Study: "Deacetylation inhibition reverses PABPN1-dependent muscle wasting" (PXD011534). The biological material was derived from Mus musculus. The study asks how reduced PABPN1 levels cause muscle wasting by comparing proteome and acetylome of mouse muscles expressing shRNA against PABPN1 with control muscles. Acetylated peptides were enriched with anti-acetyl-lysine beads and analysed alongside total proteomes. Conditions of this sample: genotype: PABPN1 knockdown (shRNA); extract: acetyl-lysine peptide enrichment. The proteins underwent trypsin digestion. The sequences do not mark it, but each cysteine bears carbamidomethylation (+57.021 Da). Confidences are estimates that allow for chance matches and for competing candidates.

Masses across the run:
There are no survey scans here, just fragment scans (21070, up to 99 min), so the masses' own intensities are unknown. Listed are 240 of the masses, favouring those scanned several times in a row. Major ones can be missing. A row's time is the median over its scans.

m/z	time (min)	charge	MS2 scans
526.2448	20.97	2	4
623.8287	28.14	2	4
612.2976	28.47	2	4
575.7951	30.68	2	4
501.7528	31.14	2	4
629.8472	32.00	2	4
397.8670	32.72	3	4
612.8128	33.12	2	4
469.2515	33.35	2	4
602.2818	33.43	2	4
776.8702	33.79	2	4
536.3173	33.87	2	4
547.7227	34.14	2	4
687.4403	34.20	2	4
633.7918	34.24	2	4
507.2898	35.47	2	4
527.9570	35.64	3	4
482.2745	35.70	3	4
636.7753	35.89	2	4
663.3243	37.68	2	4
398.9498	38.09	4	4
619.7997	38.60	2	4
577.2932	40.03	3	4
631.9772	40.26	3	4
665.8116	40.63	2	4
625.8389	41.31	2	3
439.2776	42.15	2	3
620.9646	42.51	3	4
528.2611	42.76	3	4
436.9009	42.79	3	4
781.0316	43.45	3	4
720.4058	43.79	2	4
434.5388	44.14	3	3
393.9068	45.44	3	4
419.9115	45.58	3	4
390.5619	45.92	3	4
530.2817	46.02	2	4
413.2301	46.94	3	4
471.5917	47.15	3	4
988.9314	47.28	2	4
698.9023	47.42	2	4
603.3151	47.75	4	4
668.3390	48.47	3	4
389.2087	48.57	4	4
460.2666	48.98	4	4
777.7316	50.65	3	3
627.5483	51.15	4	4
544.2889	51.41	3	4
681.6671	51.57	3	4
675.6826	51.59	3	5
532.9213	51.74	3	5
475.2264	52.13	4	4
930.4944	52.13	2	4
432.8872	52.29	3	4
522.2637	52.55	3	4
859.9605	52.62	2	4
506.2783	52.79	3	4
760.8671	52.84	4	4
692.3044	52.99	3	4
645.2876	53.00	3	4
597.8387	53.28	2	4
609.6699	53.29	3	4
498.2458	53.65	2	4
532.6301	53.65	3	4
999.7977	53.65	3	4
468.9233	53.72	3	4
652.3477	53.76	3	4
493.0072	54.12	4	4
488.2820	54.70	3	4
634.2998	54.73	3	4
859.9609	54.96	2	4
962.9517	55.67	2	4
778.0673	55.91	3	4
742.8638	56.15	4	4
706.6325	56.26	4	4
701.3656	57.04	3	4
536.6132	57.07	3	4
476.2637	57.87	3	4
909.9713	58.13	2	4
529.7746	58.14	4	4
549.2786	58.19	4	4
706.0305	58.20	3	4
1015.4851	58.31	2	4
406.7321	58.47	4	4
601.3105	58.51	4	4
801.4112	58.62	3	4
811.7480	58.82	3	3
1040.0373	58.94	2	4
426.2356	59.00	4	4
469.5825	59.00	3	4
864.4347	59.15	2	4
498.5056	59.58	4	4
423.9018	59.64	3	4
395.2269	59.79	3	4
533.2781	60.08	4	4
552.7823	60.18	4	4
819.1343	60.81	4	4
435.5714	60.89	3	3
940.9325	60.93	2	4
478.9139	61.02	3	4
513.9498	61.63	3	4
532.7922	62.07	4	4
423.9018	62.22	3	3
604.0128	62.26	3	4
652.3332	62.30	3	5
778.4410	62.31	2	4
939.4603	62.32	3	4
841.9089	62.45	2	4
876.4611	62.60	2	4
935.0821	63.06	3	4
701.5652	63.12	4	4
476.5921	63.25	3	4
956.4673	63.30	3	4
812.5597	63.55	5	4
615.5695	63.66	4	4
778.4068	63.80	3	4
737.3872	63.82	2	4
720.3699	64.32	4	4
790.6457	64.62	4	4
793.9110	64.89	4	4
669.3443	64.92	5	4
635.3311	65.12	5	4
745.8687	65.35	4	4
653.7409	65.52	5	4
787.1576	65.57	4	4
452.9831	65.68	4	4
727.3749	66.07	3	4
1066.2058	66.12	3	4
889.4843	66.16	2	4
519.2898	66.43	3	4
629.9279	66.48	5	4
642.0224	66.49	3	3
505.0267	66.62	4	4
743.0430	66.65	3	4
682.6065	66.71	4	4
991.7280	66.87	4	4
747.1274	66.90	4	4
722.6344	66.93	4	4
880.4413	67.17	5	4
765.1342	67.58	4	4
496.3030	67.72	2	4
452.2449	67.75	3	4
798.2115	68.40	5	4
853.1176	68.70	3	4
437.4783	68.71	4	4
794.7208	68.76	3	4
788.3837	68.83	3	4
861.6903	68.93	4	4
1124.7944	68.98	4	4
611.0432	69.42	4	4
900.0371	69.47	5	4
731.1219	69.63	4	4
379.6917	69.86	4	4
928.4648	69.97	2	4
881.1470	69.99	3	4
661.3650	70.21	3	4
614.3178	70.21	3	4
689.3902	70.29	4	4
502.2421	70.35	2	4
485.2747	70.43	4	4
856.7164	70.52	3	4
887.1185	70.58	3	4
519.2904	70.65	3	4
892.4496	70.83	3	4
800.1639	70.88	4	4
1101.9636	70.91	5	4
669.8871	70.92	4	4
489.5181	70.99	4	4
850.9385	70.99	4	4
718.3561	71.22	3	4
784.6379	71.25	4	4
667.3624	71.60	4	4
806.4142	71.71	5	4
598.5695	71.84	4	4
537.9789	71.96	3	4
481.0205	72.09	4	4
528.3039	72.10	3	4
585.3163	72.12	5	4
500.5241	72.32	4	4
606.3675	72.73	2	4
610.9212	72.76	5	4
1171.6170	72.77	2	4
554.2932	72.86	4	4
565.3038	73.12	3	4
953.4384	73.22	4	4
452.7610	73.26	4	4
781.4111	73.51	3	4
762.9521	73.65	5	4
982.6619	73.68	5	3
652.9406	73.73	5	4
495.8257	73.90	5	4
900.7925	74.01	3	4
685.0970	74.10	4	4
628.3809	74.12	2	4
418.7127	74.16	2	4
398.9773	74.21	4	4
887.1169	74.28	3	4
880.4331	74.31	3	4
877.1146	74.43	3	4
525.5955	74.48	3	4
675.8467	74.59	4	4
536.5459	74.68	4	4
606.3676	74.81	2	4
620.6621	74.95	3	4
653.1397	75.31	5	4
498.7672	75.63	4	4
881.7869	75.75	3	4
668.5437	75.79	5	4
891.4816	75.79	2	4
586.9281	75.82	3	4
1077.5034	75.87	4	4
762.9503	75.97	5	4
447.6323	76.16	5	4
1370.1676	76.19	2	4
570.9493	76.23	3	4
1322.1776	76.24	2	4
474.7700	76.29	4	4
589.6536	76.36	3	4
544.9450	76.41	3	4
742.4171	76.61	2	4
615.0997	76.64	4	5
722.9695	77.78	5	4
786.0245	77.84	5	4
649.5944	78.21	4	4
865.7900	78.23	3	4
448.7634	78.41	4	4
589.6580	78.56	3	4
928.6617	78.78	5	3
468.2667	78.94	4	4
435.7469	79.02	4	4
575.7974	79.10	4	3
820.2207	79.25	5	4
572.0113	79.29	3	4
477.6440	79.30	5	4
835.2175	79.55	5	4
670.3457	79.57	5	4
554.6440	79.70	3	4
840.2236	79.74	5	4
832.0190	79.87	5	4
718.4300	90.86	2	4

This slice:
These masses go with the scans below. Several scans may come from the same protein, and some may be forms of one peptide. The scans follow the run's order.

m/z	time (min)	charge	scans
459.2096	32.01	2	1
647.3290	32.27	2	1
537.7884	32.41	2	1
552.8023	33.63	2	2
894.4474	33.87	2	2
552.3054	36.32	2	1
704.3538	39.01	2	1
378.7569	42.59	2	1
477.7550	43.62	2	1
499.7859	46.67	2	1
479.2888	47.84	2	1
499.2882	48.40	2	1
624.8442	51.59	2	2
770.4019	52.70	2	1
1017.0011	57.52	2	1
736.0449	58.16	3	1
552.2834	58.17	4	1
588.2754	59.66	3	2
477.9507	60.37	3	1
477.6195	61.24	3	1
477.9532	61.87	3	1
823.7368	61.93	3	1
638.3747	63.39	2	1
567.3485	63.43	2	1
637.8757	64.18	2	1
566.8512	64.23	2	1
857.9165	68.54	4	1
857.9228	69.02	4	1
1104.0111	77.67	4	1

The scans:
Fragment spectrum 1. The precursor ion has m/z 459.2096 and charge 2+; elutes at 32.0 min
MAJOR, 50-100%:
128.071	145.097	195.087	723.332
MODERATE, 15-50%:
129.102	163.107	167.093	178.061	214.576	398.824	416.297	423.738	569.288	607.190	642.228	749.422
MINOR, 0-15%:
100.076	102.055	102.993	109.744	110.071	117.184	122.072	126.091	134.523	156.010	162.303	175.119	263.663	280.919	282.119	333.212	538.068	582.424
Matched peaks: 723.332: y7+ | 195.087: b2+ +GH | 282.119: b3+ +S | 129.102: y1-H2O+ | 167.093: a2+ | 110.071: imm(H)
Match: GHSGM(+15.99)DGLK
Est. probability: 30%

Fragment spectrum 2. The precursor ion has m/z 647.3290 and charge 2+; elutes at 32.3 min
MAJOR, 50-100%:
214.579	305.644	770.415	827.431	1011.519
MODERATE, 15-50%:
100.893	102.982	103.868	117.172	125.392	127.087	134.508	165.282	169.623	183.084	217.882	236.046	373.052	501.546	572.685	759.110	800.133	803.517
Matched peaks: 770.415: y7+ | 827.431: y8+ +G | 1011.519: y10+ +PS | 127.087: a2+
Match: GPAGPSGPVGK(+42.01)DGR
Est. probability: 60%

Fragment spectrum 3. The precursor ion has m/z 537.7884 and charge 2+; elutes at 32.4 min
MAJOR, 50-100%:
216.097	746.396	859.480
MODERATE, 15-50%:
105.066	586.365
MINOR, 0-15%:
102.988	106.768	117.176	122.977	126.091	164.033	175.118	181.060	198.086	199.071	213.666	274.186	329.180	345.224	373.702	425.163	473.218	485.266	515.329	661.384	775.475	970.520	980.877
Matched peaks: 175.118: y1+ +R | 586.365: y4+ +QK(+42.01)I | 746.396: y5+ +C | 373.702: y5++ | 859.480: y6+ +L | 216.097: b2+ +TN | 329.180: b3+ +L | 198.086: b2-H2O+ | 199.071: b2-NH3+ | 126.091: imm(K(ac)-NH3)
Match: TNLCQK(+42.01)IR
Est. probability: 95%

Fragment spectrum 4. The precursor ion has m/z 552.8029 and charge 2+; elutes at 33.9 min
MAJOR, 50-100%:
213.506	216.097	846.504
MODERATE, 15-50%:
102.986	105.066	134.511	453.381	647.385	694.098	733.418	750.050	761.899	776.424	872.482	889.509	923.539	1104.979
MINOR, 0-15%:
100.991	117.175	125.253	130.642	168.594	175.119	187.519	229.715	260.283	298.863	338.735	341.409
Matched peaks: 175.119: y1+ +R | 647.385: y5+ | 776.424: y6+ +E | 889.509: y7+ +L | 216.097: b2+ +SQ | 872.482: y7-NH3+
Match: SQLETSLK(+43.01)R
Est. probability: 85%

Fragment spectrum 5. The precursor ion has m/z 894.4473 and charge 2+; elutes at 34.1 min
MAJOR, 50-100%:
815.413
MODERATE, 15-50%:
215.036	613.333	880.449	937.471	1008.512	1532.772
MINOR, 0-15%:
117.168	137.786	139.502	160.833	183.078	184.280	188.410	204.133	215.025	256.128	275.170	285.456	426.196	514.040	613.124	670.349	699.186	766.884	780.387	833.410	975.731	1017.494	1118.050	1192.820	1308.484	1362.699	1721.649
Matched peaks: 204.133: y2+ +GK | 275.170: y3+ +A | 613.333: y7+ | 670.349: y8+ +G | 880.449: y10+ +PP(+15.99) | 937.471: y11+ +G | 1008.512: y12+ +A | 1362.699: y16+ | 1532.772: y18+ +P(+15.99)G | 766.884: y18++ | 815.413: y19++ +P | 256.128: b3+ +TGP | 426.196: b5+ +P(+15.99)G | 780.387: b9+ | 833.410: b10-H2O+
Match: TGPP(+15.99)GPSGIAGPP(+15.99)GPP(+15.99)GAAGK
Est. probability: 65%

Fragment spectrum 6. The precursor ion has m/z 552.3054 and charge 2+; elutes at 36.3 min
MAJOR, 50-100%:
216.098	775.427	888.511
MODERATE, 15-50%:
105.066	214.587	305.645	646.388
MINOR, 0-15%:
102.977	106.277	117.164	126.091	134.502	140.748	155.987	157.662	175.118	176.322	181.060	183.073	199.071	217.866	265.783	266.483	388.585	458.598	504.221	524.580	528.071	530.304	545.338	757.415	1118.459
Relative to scan 4, the neutral mass is about 1.00 Da lighter. Recurring here: scan 4's b2+ and y1+. Shifted by that mass: scan 4's y5+ to 646.388, y6+ to 775.427, y7+ to 888.511.
Matched peaks: 175.118: y1+ +R | 545.338: y4+ +SLK(+42.01) | 646.388: y5+ +T | 775.427: y6+ +E | 888.511: y7+ +L | 216.098: b2+ +SQ | 757.415: y6-H2O+ | 199.071: b2-NH3+ | 126.091: imm(K(ac)-NH3)
Match: SQLETSLK(+42.01)R
Est. probability: 99%

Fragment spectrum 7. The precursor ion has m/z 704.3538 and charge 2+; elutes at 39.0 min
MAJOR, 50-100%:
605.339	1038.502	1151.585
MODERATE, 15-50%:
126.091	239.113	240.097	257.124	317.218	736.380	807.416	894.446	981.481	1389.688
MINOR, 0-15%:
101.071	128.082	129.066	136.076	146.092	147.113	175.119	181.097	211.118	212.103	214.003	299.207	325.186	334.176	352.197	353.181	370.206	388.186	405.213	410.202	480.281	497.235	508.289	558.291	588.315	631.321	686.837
Matched peaks: 175.119: y1+ +R | 508.289: y3+ +YK(+42.01) | 605.339: y4+ +P | 736.380: y5+ +M | 807.416: y6+ +A | 894.446: y7+ +S | 981.481: y8+ +S | 1038.502: y9+ +G | 1151.585: y10+ +I | 257.124: b2+ +QQ | 370.206: b3+ +I | 588.315: y4-NH3+ | 631.321: y11-H2O++ | 239.113: b2-H2O+ | 240.097: b2-NH3+ | 352.197: b3-H2O+ | 353.181: b3-NH3+ | 410.202: b4-NH3+ | 497.235: b5-NH3+ | 101.071: a1+ | 334.176: internal-YK(+42.01) | 126.091: imm(K(ac)-NH3) | 136.076: imm(Y)
Match: QQIGSSAMPYK(+42.01)R
Est. probability: 99%

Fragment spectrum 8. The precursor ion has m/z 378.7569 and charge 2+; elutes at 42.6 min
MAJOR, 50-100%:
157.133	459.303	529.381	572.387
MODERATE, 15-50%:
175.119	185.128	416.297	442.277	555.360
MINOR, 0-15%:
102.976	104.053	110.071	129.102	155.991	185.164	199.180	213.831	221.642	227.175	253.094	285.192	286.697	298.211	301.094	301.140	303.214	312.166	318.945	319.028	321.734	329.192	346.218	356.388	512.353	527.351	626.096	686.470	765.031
Matched peaks: 175.119: y1+ +R | 303.214: y2+ +K | 459.303: y4+ +VG | 572.387: y5+ +I | 286.697: y5++ | 185.128: b2+ +AL | 298.211: b3+ +I | 442.277: y4-NH3+ | 221.642: y4-NH3++ | 555.360: y5-NH3+ | 157.133: a2+ | 199.180: internal-LI-CO | 227.175: internal-LI | 285.192: internal-VGK
Match: ALIVGKR
Est. probability: 35%

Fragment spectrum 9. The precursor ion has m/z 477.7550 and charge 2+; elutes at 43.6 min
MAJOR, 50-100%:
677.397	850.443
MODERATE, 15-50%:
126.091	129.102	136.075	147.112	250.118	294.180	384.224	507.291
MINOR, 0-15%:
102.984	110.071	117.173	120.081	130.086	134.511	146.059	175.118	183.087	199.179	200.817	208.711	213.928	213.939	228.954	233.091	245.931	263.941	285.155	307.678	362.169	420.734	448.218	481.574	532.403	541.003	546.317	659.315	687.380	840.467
Matched peaks: 147.112: y1+ +K | 294.180: y2+ +F | 507.291: y4+ +NV | 677.397: y5+ +K(+42.01) | 840.467: y6+ +Y | 420.734: y6++ | 448.218: b3+ +NYK(+42.01) | 129.102: y1-H2O+ | 130.086: y1-NH3+ | 250.118: a2+ | 285.155: internal-K(+42.01)N | 384.224: internal-K(+42.01)NV | 120.081: imm(F) | 126.091: imm(K(ac)-NH3) | 136.075: imm(Y)
Match: NYK(+42.01)NVFK
Est. probability: 98%

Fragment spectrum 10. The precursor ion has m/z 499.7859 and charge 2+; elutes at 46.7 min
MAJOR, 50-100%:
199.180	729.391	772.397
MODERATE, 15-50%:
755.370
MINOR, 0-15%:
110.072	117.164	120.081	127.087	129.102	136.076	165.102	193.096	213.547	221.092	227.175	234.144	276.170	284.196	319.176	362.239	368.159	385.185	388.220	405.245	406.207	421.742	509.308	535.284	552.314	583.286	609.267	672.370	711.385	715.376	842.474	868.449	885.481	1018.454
Matched peaks: 234.144: y2+ +SK | 405.245: y3+ +K(+43.01) | 552.314: y4+ +F | 715.376: y5+ +Y | 772.397: y6+ +G | 885.481: y7+ +I | 227.175: b2+ +LI | 284.196: b3+ +G | 129.102: y1-H2O+ | 388.220: y3-NH3+ | 535.284: y4-NH3+ | 755.370: y6-NH3+ | 868.449: y7-NH3+ | 199.180: a2+ | 193.096: internal-GY-CO | 221.092: internal-GY | 319.176: internal-FK(+43.01) | 368.159: internal-GYF | 406.207: internal-FK(+43.01)S | 120.081: imm(F) | 136.076: imm(Y)
Match: LIGYFK(+43.01)SK
Est. probability: 90%

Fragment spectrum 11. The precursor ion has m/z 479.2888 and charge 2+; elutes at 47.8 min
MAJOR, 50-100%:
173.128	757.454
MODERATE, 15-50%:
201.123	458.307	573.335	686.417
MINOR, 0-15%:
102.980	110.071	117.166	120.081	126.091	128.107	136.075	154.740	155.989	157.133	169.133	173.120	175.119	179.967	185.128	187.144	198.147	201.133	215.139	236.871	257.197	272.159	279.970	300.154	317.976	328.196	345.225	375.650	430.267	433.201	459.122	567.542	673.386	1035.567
Matched peaks: 175.119: y1+ +R | 345.225: y2+ +K(+42.01) | 458.307: y3+ +L | 573.335: y4+ +D | 686.417: y5+ +L | 757.454: y6+ +A | 201.123: b2+ +SL | 272.159: b3+ +A | 328.196: y2-NH3+ | 173.128: a2+ | 157.133: internal-LA-CO | 185.128: internal-LA | 300.154: internal-ALD | 126.091: imm(K(ac)-NH3)
Match: SLALDLK(+42.01)R
Est. probability: 99%

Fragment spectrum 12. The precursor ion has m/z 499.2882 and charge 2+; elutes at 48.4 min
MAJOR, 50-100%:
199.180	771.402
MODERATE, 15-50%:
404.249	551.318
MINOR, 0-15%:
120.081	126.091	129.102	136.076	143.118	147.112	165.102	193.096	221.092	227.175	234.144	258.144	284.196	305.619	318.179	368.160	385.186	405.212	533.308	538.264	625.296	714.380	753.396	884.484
Relative to scan 10, the neutral mass is about 1.00 Da lighter. The peaks in common include scan 10's b2+, b3+ and y2+. Shifted by that mass: scan 10's y3+ to 404.249, y4+ to 551.318, y5+ to 714.380, y6+ to 771.402, y7+ to 884.484.
Matched peaks: 147.112: y1+ +K | 234.144: y2+ +S | 404.249: y3+ +K(+42.01) | 551.318: y4+ +F | 714.380: y5+ +Y | 771.402: y6+ +G | 884.484: y7+ +I | 227.175: b2+ +LI | 284.196: b3+ +G | 129.102: y1-H2O+ | 533.308: y4-H2O+ | 753.396: y6-H2O+ | 199.180: a2+ | 193.096: internal-GY-CO | 221.092: internal-GY | 258.144: internal-K(+42.01)S | 318.179: internal-FK(+42.01) | 368.160: internal-GYF | 405.212: internal-FK(+42.01)S | 538.264: internal-GYFK(+42.01) | 120.081: imm(F) | 126.091: imm(K(ac)-NH3) | 136.076: imm(Y) | 143.118: imm(K(ac))
Match: LIGYFK(+42.01)SK
Est. probability: 99%

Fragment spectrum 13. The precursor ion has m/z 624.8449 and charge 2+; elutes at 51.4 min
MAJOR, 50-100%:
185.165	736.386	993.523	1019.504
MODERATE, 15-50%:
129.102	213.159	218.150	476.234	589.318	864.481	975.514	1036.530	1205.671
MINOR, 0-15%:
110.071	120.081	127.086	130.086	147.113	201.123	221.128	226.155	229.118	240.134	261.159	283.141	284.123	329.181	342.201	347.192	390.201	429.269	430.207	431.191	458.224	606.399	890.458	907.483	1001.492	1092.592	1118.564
Matched peaks: 147.113: y1+ +K | 218.150: y2+ +A | 347.192: y3+ +E | 476.234: y4+ +E | 589.318: y5+ +L | 736.386: y6+ +F | 213.159: b2+ +LV | 342.201: b3+ +E | 129.102: y1-H2O+ | 130.086: y1-NH3+ | 201.123: y2-NH3+ | 329.181: y3-H2O+ | 458.224: y4-H2O+ | 185.165: a2+ | 229.118: internal-VE | 261.159: internal-FL | 390.201: internal-FLE | 120.081: imm(F)
Match: LVEK(+42.01)FLEEAK with an M+1 precursor
Est. probability: 75%
Alternatives: (+42.01)-LVEKFLEEAK with an M+1 precursor (25%)

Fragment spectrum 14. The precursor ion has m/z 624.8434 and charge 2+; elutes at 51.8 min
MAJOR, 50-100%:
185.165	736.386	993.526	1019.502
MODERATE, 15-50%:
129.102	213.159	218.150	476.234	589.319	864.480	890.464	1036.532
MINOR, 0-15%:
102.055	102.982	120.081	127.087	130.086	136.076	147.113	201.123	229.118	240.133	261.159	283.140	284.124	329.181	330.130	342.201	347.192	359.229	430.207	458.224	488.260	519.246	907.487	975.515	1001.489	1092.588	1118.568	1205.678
Matched peaks: 147.113: y1+ +K | 218.150: y2+ +A | 347.192: y3+ +E | 476.234: y4+ +E | 589.319: y5+ +L | 736.386: y6+ +F | 213.159: b2+ +LV | 342.201: b3+ +E | 129.102: y1-H2O+ | 130.086: y1-NH3+ | 201.123: y2-NH3+ | 329.181: y3-H2O+ | 458.224: y4-H2O+ | 185.165: a2+ | 229.118: internal-VE | 261.159: internal-FL | 330.130: internal-EEA | 519.246: internal-FLEE | 102.055: imm(E) | 120.081: imm(F)
Match: LVEK(+42.01)FLEEAK with an M+1 precursor
Est. probability: 65%
Alternatives: (+42.01)-LVEKFLEEAK with an M+1 precursor (35%)

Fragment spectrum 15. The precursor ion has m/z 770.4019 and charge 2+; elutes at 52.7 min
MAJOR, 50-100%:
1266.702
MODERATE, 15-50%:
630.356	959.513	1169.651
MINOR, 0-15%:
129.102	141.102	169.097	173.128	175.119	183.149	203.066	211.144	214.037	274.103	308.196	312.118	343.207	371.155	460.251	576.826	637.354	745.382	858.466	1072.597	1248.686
Matched peaks: 175.119: y1+ +R | 460.251: y3+ +K(+42.01)D | 630.356: y5+ +GI | 745.382: y6+ +D | 858.466: y7+ +L | 959.513: y8+ +T | 1072.597: y9+ +L | 1169.651: y10+ +P | 1266.702: y11+ +P | 203.066: b2+ +SD | 274.103: b3+ +A | 371.155: b4+ +P | 1248.686: y11-H2O+ | 141.102: internal-AP-CO | 169.097: internal-AP | 183.149: internal-PL-CO | 211.144: internal-PL | 308.196: internal-PPL | 637.354: internal-PPLTLD
Match: SDAPPLTLDGIK(+42.01)DR
Est. probability: 99%

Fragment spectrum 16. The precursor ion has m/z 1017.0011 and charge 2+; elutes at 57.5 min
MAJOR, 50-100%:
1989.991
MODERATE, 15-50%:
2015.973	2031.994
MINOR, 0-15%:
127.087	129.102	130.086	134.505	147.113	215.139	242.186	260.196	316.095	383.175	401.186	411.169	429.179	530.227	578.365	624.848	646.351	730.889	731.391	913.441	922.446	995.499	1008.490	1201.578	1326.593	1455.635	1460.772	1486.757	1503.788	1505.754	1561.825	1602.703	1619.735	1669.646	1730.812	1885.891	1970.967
Matched peaks: nothing assigned
Match: unassigned

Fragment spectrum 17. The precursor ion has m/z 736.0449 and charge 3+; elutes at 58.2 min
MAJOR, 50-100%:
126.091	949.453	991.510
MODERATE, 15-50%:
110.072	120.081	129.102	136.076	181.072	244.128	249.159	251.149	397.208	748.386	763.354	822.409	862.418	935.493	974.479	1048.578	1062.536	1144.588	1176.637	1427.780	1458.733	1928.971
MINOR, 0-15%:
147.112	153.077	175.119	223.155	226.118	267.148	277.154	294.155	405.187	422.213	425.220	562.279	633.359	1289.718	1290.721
Matched peaks: 147.112: y1+ +K | 425.220: y3+ +FM | 562.279: y4+ +H | 763.354: y6+ +NS | 862.418: y7+ +V | 949.453: y8+ +S | 1062.536: y9+ +L | 1458.733: y12+ +PEK(+42.01) | 277.154: b2+ +LY | 633.359: b5+ +DKI | 748.386: b6+ +D | 974.479: b8+ +PE | 1144.588: b9+ +K(+42.01) | 1928.971: b16+ | 129.102: y1-H2O+ | 249.159: a2+ | 244.128: internal-DK | 397.208: internal-PEK(+42.01) | 110.072: imm(H) | 120.081: imm(F) | 126.091: imm(K(ac)-NH3) | 136.076: imm(Y)
Match: LYDKIDPEK(+42.01)LSVNSHFMK
Est. probability: 99%

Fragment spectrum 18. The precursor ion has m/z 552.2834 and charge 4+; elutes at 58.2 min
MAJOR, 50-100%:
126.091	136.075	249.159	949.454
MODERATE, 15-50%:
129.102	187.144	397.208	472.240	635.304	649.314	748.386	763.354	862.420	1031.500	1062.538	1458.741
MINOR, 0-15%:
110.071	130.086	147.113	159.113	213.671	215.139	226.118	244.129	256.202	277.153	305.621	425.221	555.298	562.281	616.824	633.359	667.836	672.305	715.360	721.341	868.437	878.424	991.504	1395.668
Same neutral mass as scan 17, at another charge and at about the same time. Recurring here: scan 17's y1+, y3+, y4+, y6+, y7+, y8+, y9+ and y12+.
Matched peaks: 147.113: y1+ +K | 425.221: y3+ +FM | 562.281: y4+ +H | 649.314: y5+ +S | 763.354: y6+ +N | 862.420: y7+ +V | 949.454: y8+ +S | 1062.538: y9+ +L | 616.824: y10++ +K(+42.01) | 1458.741: y12+ +PE | 277.153: b2+ +LY | 633.359: b5+ +DKI | 748.386: b6+ +D | 129.102: y1-H2O+ | 130.086: y1-NH3+ | 249.159: a2+ | 244.129: internal-DK | 397.208: internal-PEK(+42.01) | 472.240: internal-DKID | 110.071: imm(H) | 126.091: imm(K(ac)-NH3) | 136.075: imm(Y)
Match: LYDKIDPEK(+42.01)LSVNSHFMK
Est. probability: 99%

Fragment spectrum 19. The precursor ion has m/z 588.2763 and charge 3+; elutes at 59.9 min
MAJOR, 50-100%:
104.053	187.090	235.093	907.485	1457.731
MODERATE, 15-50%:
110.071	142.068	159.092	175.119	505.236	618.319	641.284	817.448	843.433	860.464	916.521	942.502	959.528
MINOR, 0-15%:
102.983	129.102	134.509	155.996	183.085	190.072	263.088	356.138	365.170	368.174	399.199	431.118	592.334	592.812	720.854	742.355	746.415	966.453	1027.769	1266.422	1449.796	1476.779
Matched peaks: nothing assigned
Match: not identified

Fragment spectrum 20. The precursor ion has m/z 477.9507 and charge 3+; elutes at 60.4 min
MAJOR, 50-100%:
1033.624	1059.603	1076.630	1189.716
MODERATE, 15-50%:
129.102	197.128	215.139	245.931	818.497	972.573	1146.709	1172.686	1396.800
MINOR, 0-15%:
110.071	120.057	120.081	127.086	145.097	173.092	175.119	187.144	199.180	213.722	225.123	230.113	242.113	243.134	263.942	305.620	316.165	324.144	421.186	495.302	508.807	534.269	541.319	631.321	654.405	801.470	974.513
Matched peaks: 175.119: y1+ +R | 818.497: y6+ | 495.302: y7++ +K(+43.01) | 1076.630: y8+ +S | 1189.716: y9+ +I | 243.134: b2+ +EL | 541.319: y4-NH3+ | 654.405: y5-NH3+ | 801.470: y6-NH3+ | 972.573: y7-NH3+ | 1059.603: y8-NH3+ | 1172.686: y9-NH3+ | 225.123: b2-H2O+ | 215.139: a2+ | 120.081: imm(F)
Match: ELISK(+43.01)FLLNRR
Est. probability: 90%

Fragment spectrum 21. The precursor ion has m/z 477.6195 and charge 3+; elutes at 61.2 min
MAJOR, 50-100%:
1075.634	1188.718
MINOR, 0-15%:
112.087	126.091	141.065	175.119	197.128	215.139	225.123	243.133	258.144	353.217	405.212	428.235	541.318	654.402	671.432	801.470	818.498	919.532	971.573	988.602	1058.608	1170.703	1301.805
Against scan 20, the neutral mass is about 0.99 Da lighter. Shared peaks include scan 20's b2+, y1+ and y6+. Shifted by that mass: that scan's y8+ to 1075.634, y9+ to 1188.718.
Matched peaks: 175.119: y1+ +R | 671.432: y5+ | 818.498: y6+ +F | 988.602: y7+ +K(+42.01) | 1075.634: y8+ +S | 1188.718: y9+ +I | 1301.805: y10+ +L | 243.133: b2+ +EL | 428.235: y3-NH3+ | 541.318: y4-NH3+ | 654.402: y5-NH3+ | 801.470: y6-NH3+ | 971.573: y7-NH3+ | 1058.608: y8-NH3+ | 1170.703: y9-H2O+ | 225.123: b2-H2O+ | 215.139: a2+ | 258.144: internal-SK(+42.01) | 405.212: internal-SK(+42.01)F | 112.087: imm(R-NH3) | 126.091: imm(K(ac)-NH3)
Match: ELISK(+42.01)FLLNRR
Est. probability: 99%

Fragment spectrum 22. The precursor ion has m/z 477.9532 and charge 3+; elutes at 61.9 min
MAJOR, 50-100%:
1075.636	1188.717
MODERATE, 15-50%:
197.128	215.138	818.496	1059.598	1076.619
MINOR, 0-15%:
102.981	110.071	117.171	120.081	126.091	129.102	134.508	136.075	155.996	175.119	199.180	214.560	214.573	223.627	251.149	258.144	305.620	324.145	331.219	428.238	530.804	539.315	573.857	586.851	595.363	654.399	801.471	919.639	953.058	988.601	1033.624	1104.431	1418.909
Matched peaks: 175.119: y1+ +R | 331.219: y2+ +R | 818.496: y6+ | 988.601: y7+ +K(+42.01) | 1075.636: y8+ +S | 1188.717: y9+ +I | 428.238: y3-NH3+ | 654.399: y5-NH3+ | 801.471: y6-NH3+ | 215.138: a2+ | 258.144: internal-SK(+42.01) | 120.081: imm(F) | 126.091: imm(K(ac)-NH3)
Match: ELISK(+42.01)FLLNRR with an M+1 precursor
Est. probability: 99%

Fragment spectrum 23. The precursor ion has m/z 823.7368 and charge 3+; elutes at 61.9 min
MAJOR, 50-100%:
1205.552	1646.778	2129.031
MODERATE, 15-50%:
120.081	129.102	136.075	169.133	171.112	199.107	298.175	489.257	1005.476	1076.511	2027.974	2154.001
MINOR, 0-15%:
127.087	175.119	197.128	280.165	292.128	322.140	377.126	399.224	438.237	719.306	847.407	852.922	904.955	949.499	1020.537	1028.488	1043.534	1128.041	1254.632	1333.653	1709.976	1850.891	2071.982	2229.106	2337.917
Matched peaks: nothing assigned
Match: unknown

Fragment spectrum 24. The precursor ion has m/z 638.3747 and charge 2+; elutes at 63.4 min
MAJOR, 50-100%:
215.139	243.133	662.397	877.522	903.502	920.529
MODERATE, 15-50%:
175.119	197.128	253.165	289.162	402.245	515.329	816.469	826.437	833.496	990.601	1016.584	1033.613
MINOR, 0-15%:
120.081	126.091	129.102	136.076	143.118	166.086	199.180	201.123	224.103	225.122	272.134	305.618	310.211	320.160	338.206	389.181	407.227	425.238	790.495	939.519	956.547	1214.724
Against scan 20, this peptide measures about 156.10 Da lighter. Recurring here: scan 20's b2+ and y1+. Shifted by that mass: scan 20's y6+ to 662.397 (y5+ here), y8+ to 920.529 (y7+ here), y9+ to 1033.613 (y8+ here).
Matched peaks: 175.119: y1+ +R | 289.162: y2+ +N | 402.245: y3+ +L | 515.329: y4+ +L | 662.397: y5+ +F | 833.496: y6+ +K(+43.01) | 920.529: y7+ +S | 1033.613: y8+ +I | 243.133: b2+ +EL | 272.134: y2-NH3+ | 816.469: y6-NH3+ | 903.502: y7-NH3+ | 1016.584: y8-NH3+ | 225.122: b2-H2O+ | 338.206: b3-H2O+ | 425.238: b4-H2O+ | 215.139: a2+ | 201.123: internal-IS | 120.081: imm(F)
Match: ELISK(+43.01)FLLNR
Est. probability: 90%

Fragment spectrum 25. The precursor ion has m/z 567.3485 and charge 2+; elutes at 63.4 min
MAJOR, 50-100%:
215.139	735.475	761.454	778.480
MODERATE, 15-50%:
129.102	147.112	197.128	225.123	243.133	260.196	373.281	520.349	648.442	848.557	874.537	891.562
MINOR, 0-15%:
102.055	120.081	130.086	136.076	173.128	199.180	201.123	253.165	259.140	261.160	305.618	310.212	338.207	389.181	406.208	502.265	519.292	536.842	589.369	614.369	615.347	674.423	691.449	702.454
Matched peaks: 147.112: y1+ +K | 260.196: y2+ +L | 373.281: y3+ +L | 520.349: y4+ +F | 691.449: y5+ +K(+43.01) | 778.480: y6+ +S | 891.562: y7+ +I | 243.133: b2+ +EL | 129.102: y1-H2O+ | 130.086: y1-NH3+ | 674.423: y5-NH3+ | 761.454: y6-NH3+ | 874.537: y7-NH3+ | 225.123: b2-H2O+ | 338.207: b3-H2O+ | 102.055: a1+ | 215.139: a2+ | 173.128: internal-IS-CO | 201.123: internal-IS | 259.140: internal-SK(+43.01) | 261.160: internal-FL | 406.208: internal-SK(+43.01)F | 519.292: internal-ISK(+43.01)F | 120.081: imm(F)
Match: ELISK(+43.01)FLLK
Est. probability: 90%

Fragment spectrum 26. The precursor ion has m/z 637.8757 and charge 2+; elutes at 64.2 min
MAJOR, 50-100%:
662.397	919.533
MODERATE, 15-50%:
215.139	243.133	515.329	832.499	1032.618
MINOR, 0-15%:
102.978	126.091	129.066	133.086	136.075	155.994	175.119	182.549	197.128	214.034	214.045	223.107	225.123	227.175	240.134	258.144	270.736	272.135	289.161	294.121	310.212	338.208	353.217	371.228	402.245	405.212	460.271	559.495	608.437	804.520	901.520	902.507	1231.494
Relative to scan 21, the neutral mass is about 156.10 Da lighter. Shared peaks include that scan's b2+ and y1+. Shifted by that mass: that scan's y5+ to 515.329 (y4+ here), y6+ to 662.397 (y5+ here), y7+ to 832.499 (y6+ here), y8+ to 919.533 (y7+ here), y9+ to 1032.618 (y8+ here).
Matched peaks: 175.119: y1+ +R | 289.161: y2+ +N | 402.245: y3+ +L | 515.329: y4+ +L | 662.397: y5+ +F | 832.499: y6+ +K(+42.01) | 919.533: y7+ +S | 460.271: y7++ | 1032.618: y8+ +I | 243.133: b2+ +EL | 272.135: y2-NH3+ | 901.520: y7-H2O+ | 902.507: y7-NH3+ | 225.123: b2-H2O+ | 338.208: b3-H2O+ | 215.139: a2+ | 227.175: internal-LI | 240.134: internal-SK(+42.01)-H2O | 258.144: internal-SK(+42.01) | 353.217: internal-ISK(+42.01)-H2O | 371.228: internal-ISK(+42.01) | 405.212: internal-SK(+42.01)F | 126.091: imm(K(ac)-NH3)
Match: ELISK(+42.01)FLLNR
Est. probability: 99%

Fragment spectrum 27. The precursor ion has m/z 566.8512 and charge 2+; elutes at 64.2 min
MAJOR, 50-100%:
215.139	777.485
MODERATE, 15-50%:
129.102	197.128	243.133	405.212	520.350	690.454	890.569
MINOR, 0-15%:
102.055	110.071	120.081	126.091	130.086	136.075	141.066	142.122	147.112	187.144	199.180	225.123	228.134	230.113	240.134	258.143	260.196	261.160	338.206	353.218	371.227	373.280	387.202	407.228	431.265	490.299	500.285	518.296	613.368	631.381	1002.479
Against scan 25, the neutral mass is about 0.99 Da lighter. Recurring here: scan 25's b2+, y1+, y2+, y3+ and y4+. Moved by the same mass: scan 25's y5+ to 690.454, y6+ to 777.485, y7+ to 890.569.
Matched peaks: 147.112: y1+ +K | 260.196: y2+ +L | 373.280: y3+ +L | 520.350: y4+ +F | 690.454: y5+ +K(+42.01) | 777.485: y6+ +S | 890.569: y7+ +I | 243.133: b2+ +EL | 129.102: y1-H2O+ | 130.086: y1-NH3+ | 225.123: b2-H2O+ | 338.206: b3-H2O+ | 102.055: a1+ | 215.139: a2+ | 240.134: internal-SK(+42.01)-H2O | 258.143: internal-SK(+42.01) | 261.160: internal-FL | 353.218: internal-ISK(+42.01)-H2O | 371.227: internal-ISK(+42.01) | 387.202: internal-SK(+42.01)F-H2O | 405.212: internal-SK(+42.01)F | 431.265: internal-K(+42.01)FL | 518.296: internal-ISK(+42.01)F | 120.081: imm(F) | 126.091: imm(K(ac)-NH3)
Match: ELISK(+42.01)FLLK
Est. probability: 99%

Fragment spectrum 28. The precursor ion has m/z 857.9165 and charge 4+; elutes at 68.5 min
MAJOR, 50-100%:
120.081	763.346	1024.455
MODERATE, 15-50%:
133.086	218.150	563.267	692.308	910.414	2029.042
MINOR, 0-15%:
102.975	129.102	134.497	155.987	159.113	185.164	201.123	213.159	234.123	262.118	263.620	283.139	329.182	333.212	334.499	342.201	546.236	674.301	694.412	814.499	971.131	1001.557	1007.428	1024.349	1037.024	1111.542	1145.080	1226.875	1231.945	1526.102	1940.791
Matched peaks: 218.150: y2+ +AK | 563.267: y5+ +SEE | 692.308: y6+ +E | 763.346: y7+ +A | 910.414: y8+ +F | 1024.455: y9+ +N | 213.159: b2+ +LV | 342.201: b3+ +E | 129.102: y1-H2O+ | 201.123: y2-NH3+ | 329.182: y3-H2O+ | 546.236: y5-NH3+ | 674.301: y6-H2O+ | 1007.428: y9-NH3+ | 185.164: a2+ | 234.123: internal-NF-CO | 262.118: internal-NF | 120.081: imm(F)
Match: LVEK(+42.01)FLEEAKN(+0.98)HYQAEVFSVNFAESEEAK
Est. probability: 55%
Alternatives: LVEK(+42.01)FLEEAKNHYQAEVFSVNFAESEEAK with an M+1 precursor (15%); LVEK(+42.01)FLEEAKNHYQ(+0.98)AEVFSVNFAESEEAK (15%)

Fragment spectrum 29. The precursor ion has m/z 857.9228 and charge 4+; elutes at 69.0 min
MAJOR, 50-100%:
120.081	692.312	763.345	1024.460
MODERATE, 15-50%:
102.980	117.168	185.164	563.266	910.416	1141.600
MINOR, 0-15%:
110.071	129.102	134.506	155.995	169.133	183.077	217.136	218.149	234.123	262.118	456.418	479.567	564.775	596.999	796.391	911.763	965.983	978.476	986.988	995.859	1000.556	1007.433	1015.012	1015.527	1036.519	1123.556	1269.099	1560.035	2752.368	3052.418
Matched peaks: 218.149: y2+ +AK | 563.266: y5+ +SEE | 692.312: y6+ +E | 763.345: y7+ +A | 910.416: y8+ +F | 1024.460: y9+ +N | 986.988: b16++ | 1036.519: b17++ +V | 129.102: y1-H2O+ | 1007.433: y9-NH3+ | 978.476: b16-NH3++ | 185.164: a2+ | 234.123: internal-NF-CO | 262.118: internal-NF | 110.071: imm(H) | 120.081: imm(F)
Match: LVEK(+42.01)FLEEAKN(+0.98)HYQAEVFSVNFAESEEAK
Est. probability: 65%
Alternatives: LVEK(+42.01)FLEEAKNHYQ(+0.98)AEVFSVNFAESEEAK (20%)

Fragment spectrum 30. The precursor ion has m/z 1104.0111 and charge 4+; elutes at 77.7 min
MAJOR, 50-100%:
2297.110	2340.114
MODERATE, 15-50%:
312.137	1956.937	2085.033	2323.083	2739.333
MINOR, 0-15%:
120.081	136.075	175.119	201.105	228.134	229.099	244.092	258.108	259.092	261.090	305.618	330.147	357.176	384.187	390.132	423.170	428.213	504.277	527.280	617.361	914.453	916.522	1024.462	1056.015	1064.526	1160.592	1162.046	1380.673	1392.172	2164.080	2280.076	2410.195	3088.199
Matched peaks: nothing assigned
Match: none found

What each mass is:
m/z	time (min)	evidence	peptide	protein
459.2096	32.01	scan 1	GHSGM(+15.99)DGLK (only a guess)	Col1a2, if the peptide is right
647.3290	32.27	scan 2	GPAGPSGPVGK(+42.01)DGR (uncertain)	Col1a2, if the peptide is right
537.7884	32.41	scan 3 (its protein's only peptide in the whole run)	TNLCQK(+42.01)IR	Adh5 (rests on one peptide)
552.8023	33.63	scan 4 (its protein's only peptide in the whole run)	SQLETSLK(+43.01)R	Akr7a2 (rests on one peptide)
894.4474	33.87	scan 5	TGPP(+15.99)GPSGIAGPP(+15.99)GPP(+15.99)GAAGK (uncertain)	Col1a2, if the peptide is right
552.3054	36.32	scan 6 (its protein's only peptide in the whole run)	SQLETSLK(+42.01)R	Akr7a2 (rests on one peptide)
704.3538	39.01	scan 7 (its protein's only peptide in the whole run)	QQIGSSAMPYK(+42.01)R	Adsl (rests on one peptide)
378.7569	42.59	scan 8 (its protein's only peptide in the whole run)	ALIVGKR (only a guess)	Ppp1r18, if the peptide is right (rests on one peptide)
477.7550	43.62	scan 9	NYK(+42.01)NVFK	Casq1
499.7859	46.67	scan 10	LIGYFK(+43.01)SK	Casq1
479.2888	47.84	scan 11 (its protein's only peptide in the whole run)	SLALDLK(+42.01)R	Amacr (rests on one peptide)
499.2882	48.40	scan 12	LIGYFK(+42.01)SK	Casq1
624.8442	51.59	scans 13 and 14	LVEK(+42.01)FLEEAK with an M+1 precursor (site uncertain)	Serpina1e (or a close relative)
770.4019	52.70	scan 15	SDAPPLTLDGIK(+42.01)DR	Ndufab1
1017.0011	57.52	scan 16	unlabelled	-
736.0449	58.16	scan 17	LYDKIDPEK(+42.01)LSVNSHFMK	Ndufab1
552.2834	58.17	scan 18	LYDKIDPEK(+42.01)LSVNSHFMK	Ndufab1
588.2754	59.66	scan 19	unlabelled	-
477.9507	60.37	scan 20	ELISK(+43.01)FLLNRR	Serpina1e (or a close relative)
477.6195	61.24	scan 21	ELISK(+42.01)FLLNRR	Serpina1e (or a close relative)
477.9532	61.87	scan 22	ELISK(+42.01)FLLNRR with an M+1 precursor	Serpina1e (or a close relative)
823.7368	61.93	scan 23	unlabelled	-
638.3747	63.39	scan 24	ELISK(+43.01)FLLNR	Serpina1e (or a close relative)
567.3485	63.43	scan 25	ELISK(+43.01)FLLK	a variant or close relative of Serpina1e
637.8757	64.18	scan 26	ELISK(+42.01)FLLNR	Serpina1e (or a close relative)
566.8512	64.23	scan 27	ELISK(+42.01)FLLK	a variant or close relative of Serpina1e
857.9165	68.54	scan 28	LVEK(+42.01)FLEEAKN(+0.98)HYQAEVFSVNFAESEEAK (uncertain)	Serpina1e (or a close relative)
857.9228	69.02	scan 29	LVEK(+42.01)FLEEAKN(+0.98)HYQAEVFSVNFAESEEAK (uncertain)	Serpina1e (or a close relative)
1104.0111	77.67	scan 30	unlabelled	-

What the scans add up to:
- Scans 9, 10 and 12: 2 peptides of Calsequestrin-1 (Casq1, O09165). These scans cover residues 56-62 and 182-189 of its 405 residues.
- Scans 13, 14, 20, 21, 22, 24, 25, 26, 27, 28 and 29: 5 peptides of Alpha-1-antitrypsin 1-5 (Serpina1e, Q00898) or of its close relatives.
- Scans 15, 17 and 18: 2 peptides of Acyl carrier protein, mitochondrial (Ndufab1, Q9CR21). These scans cover residues 69-82 and 89-106 of its 156 residues.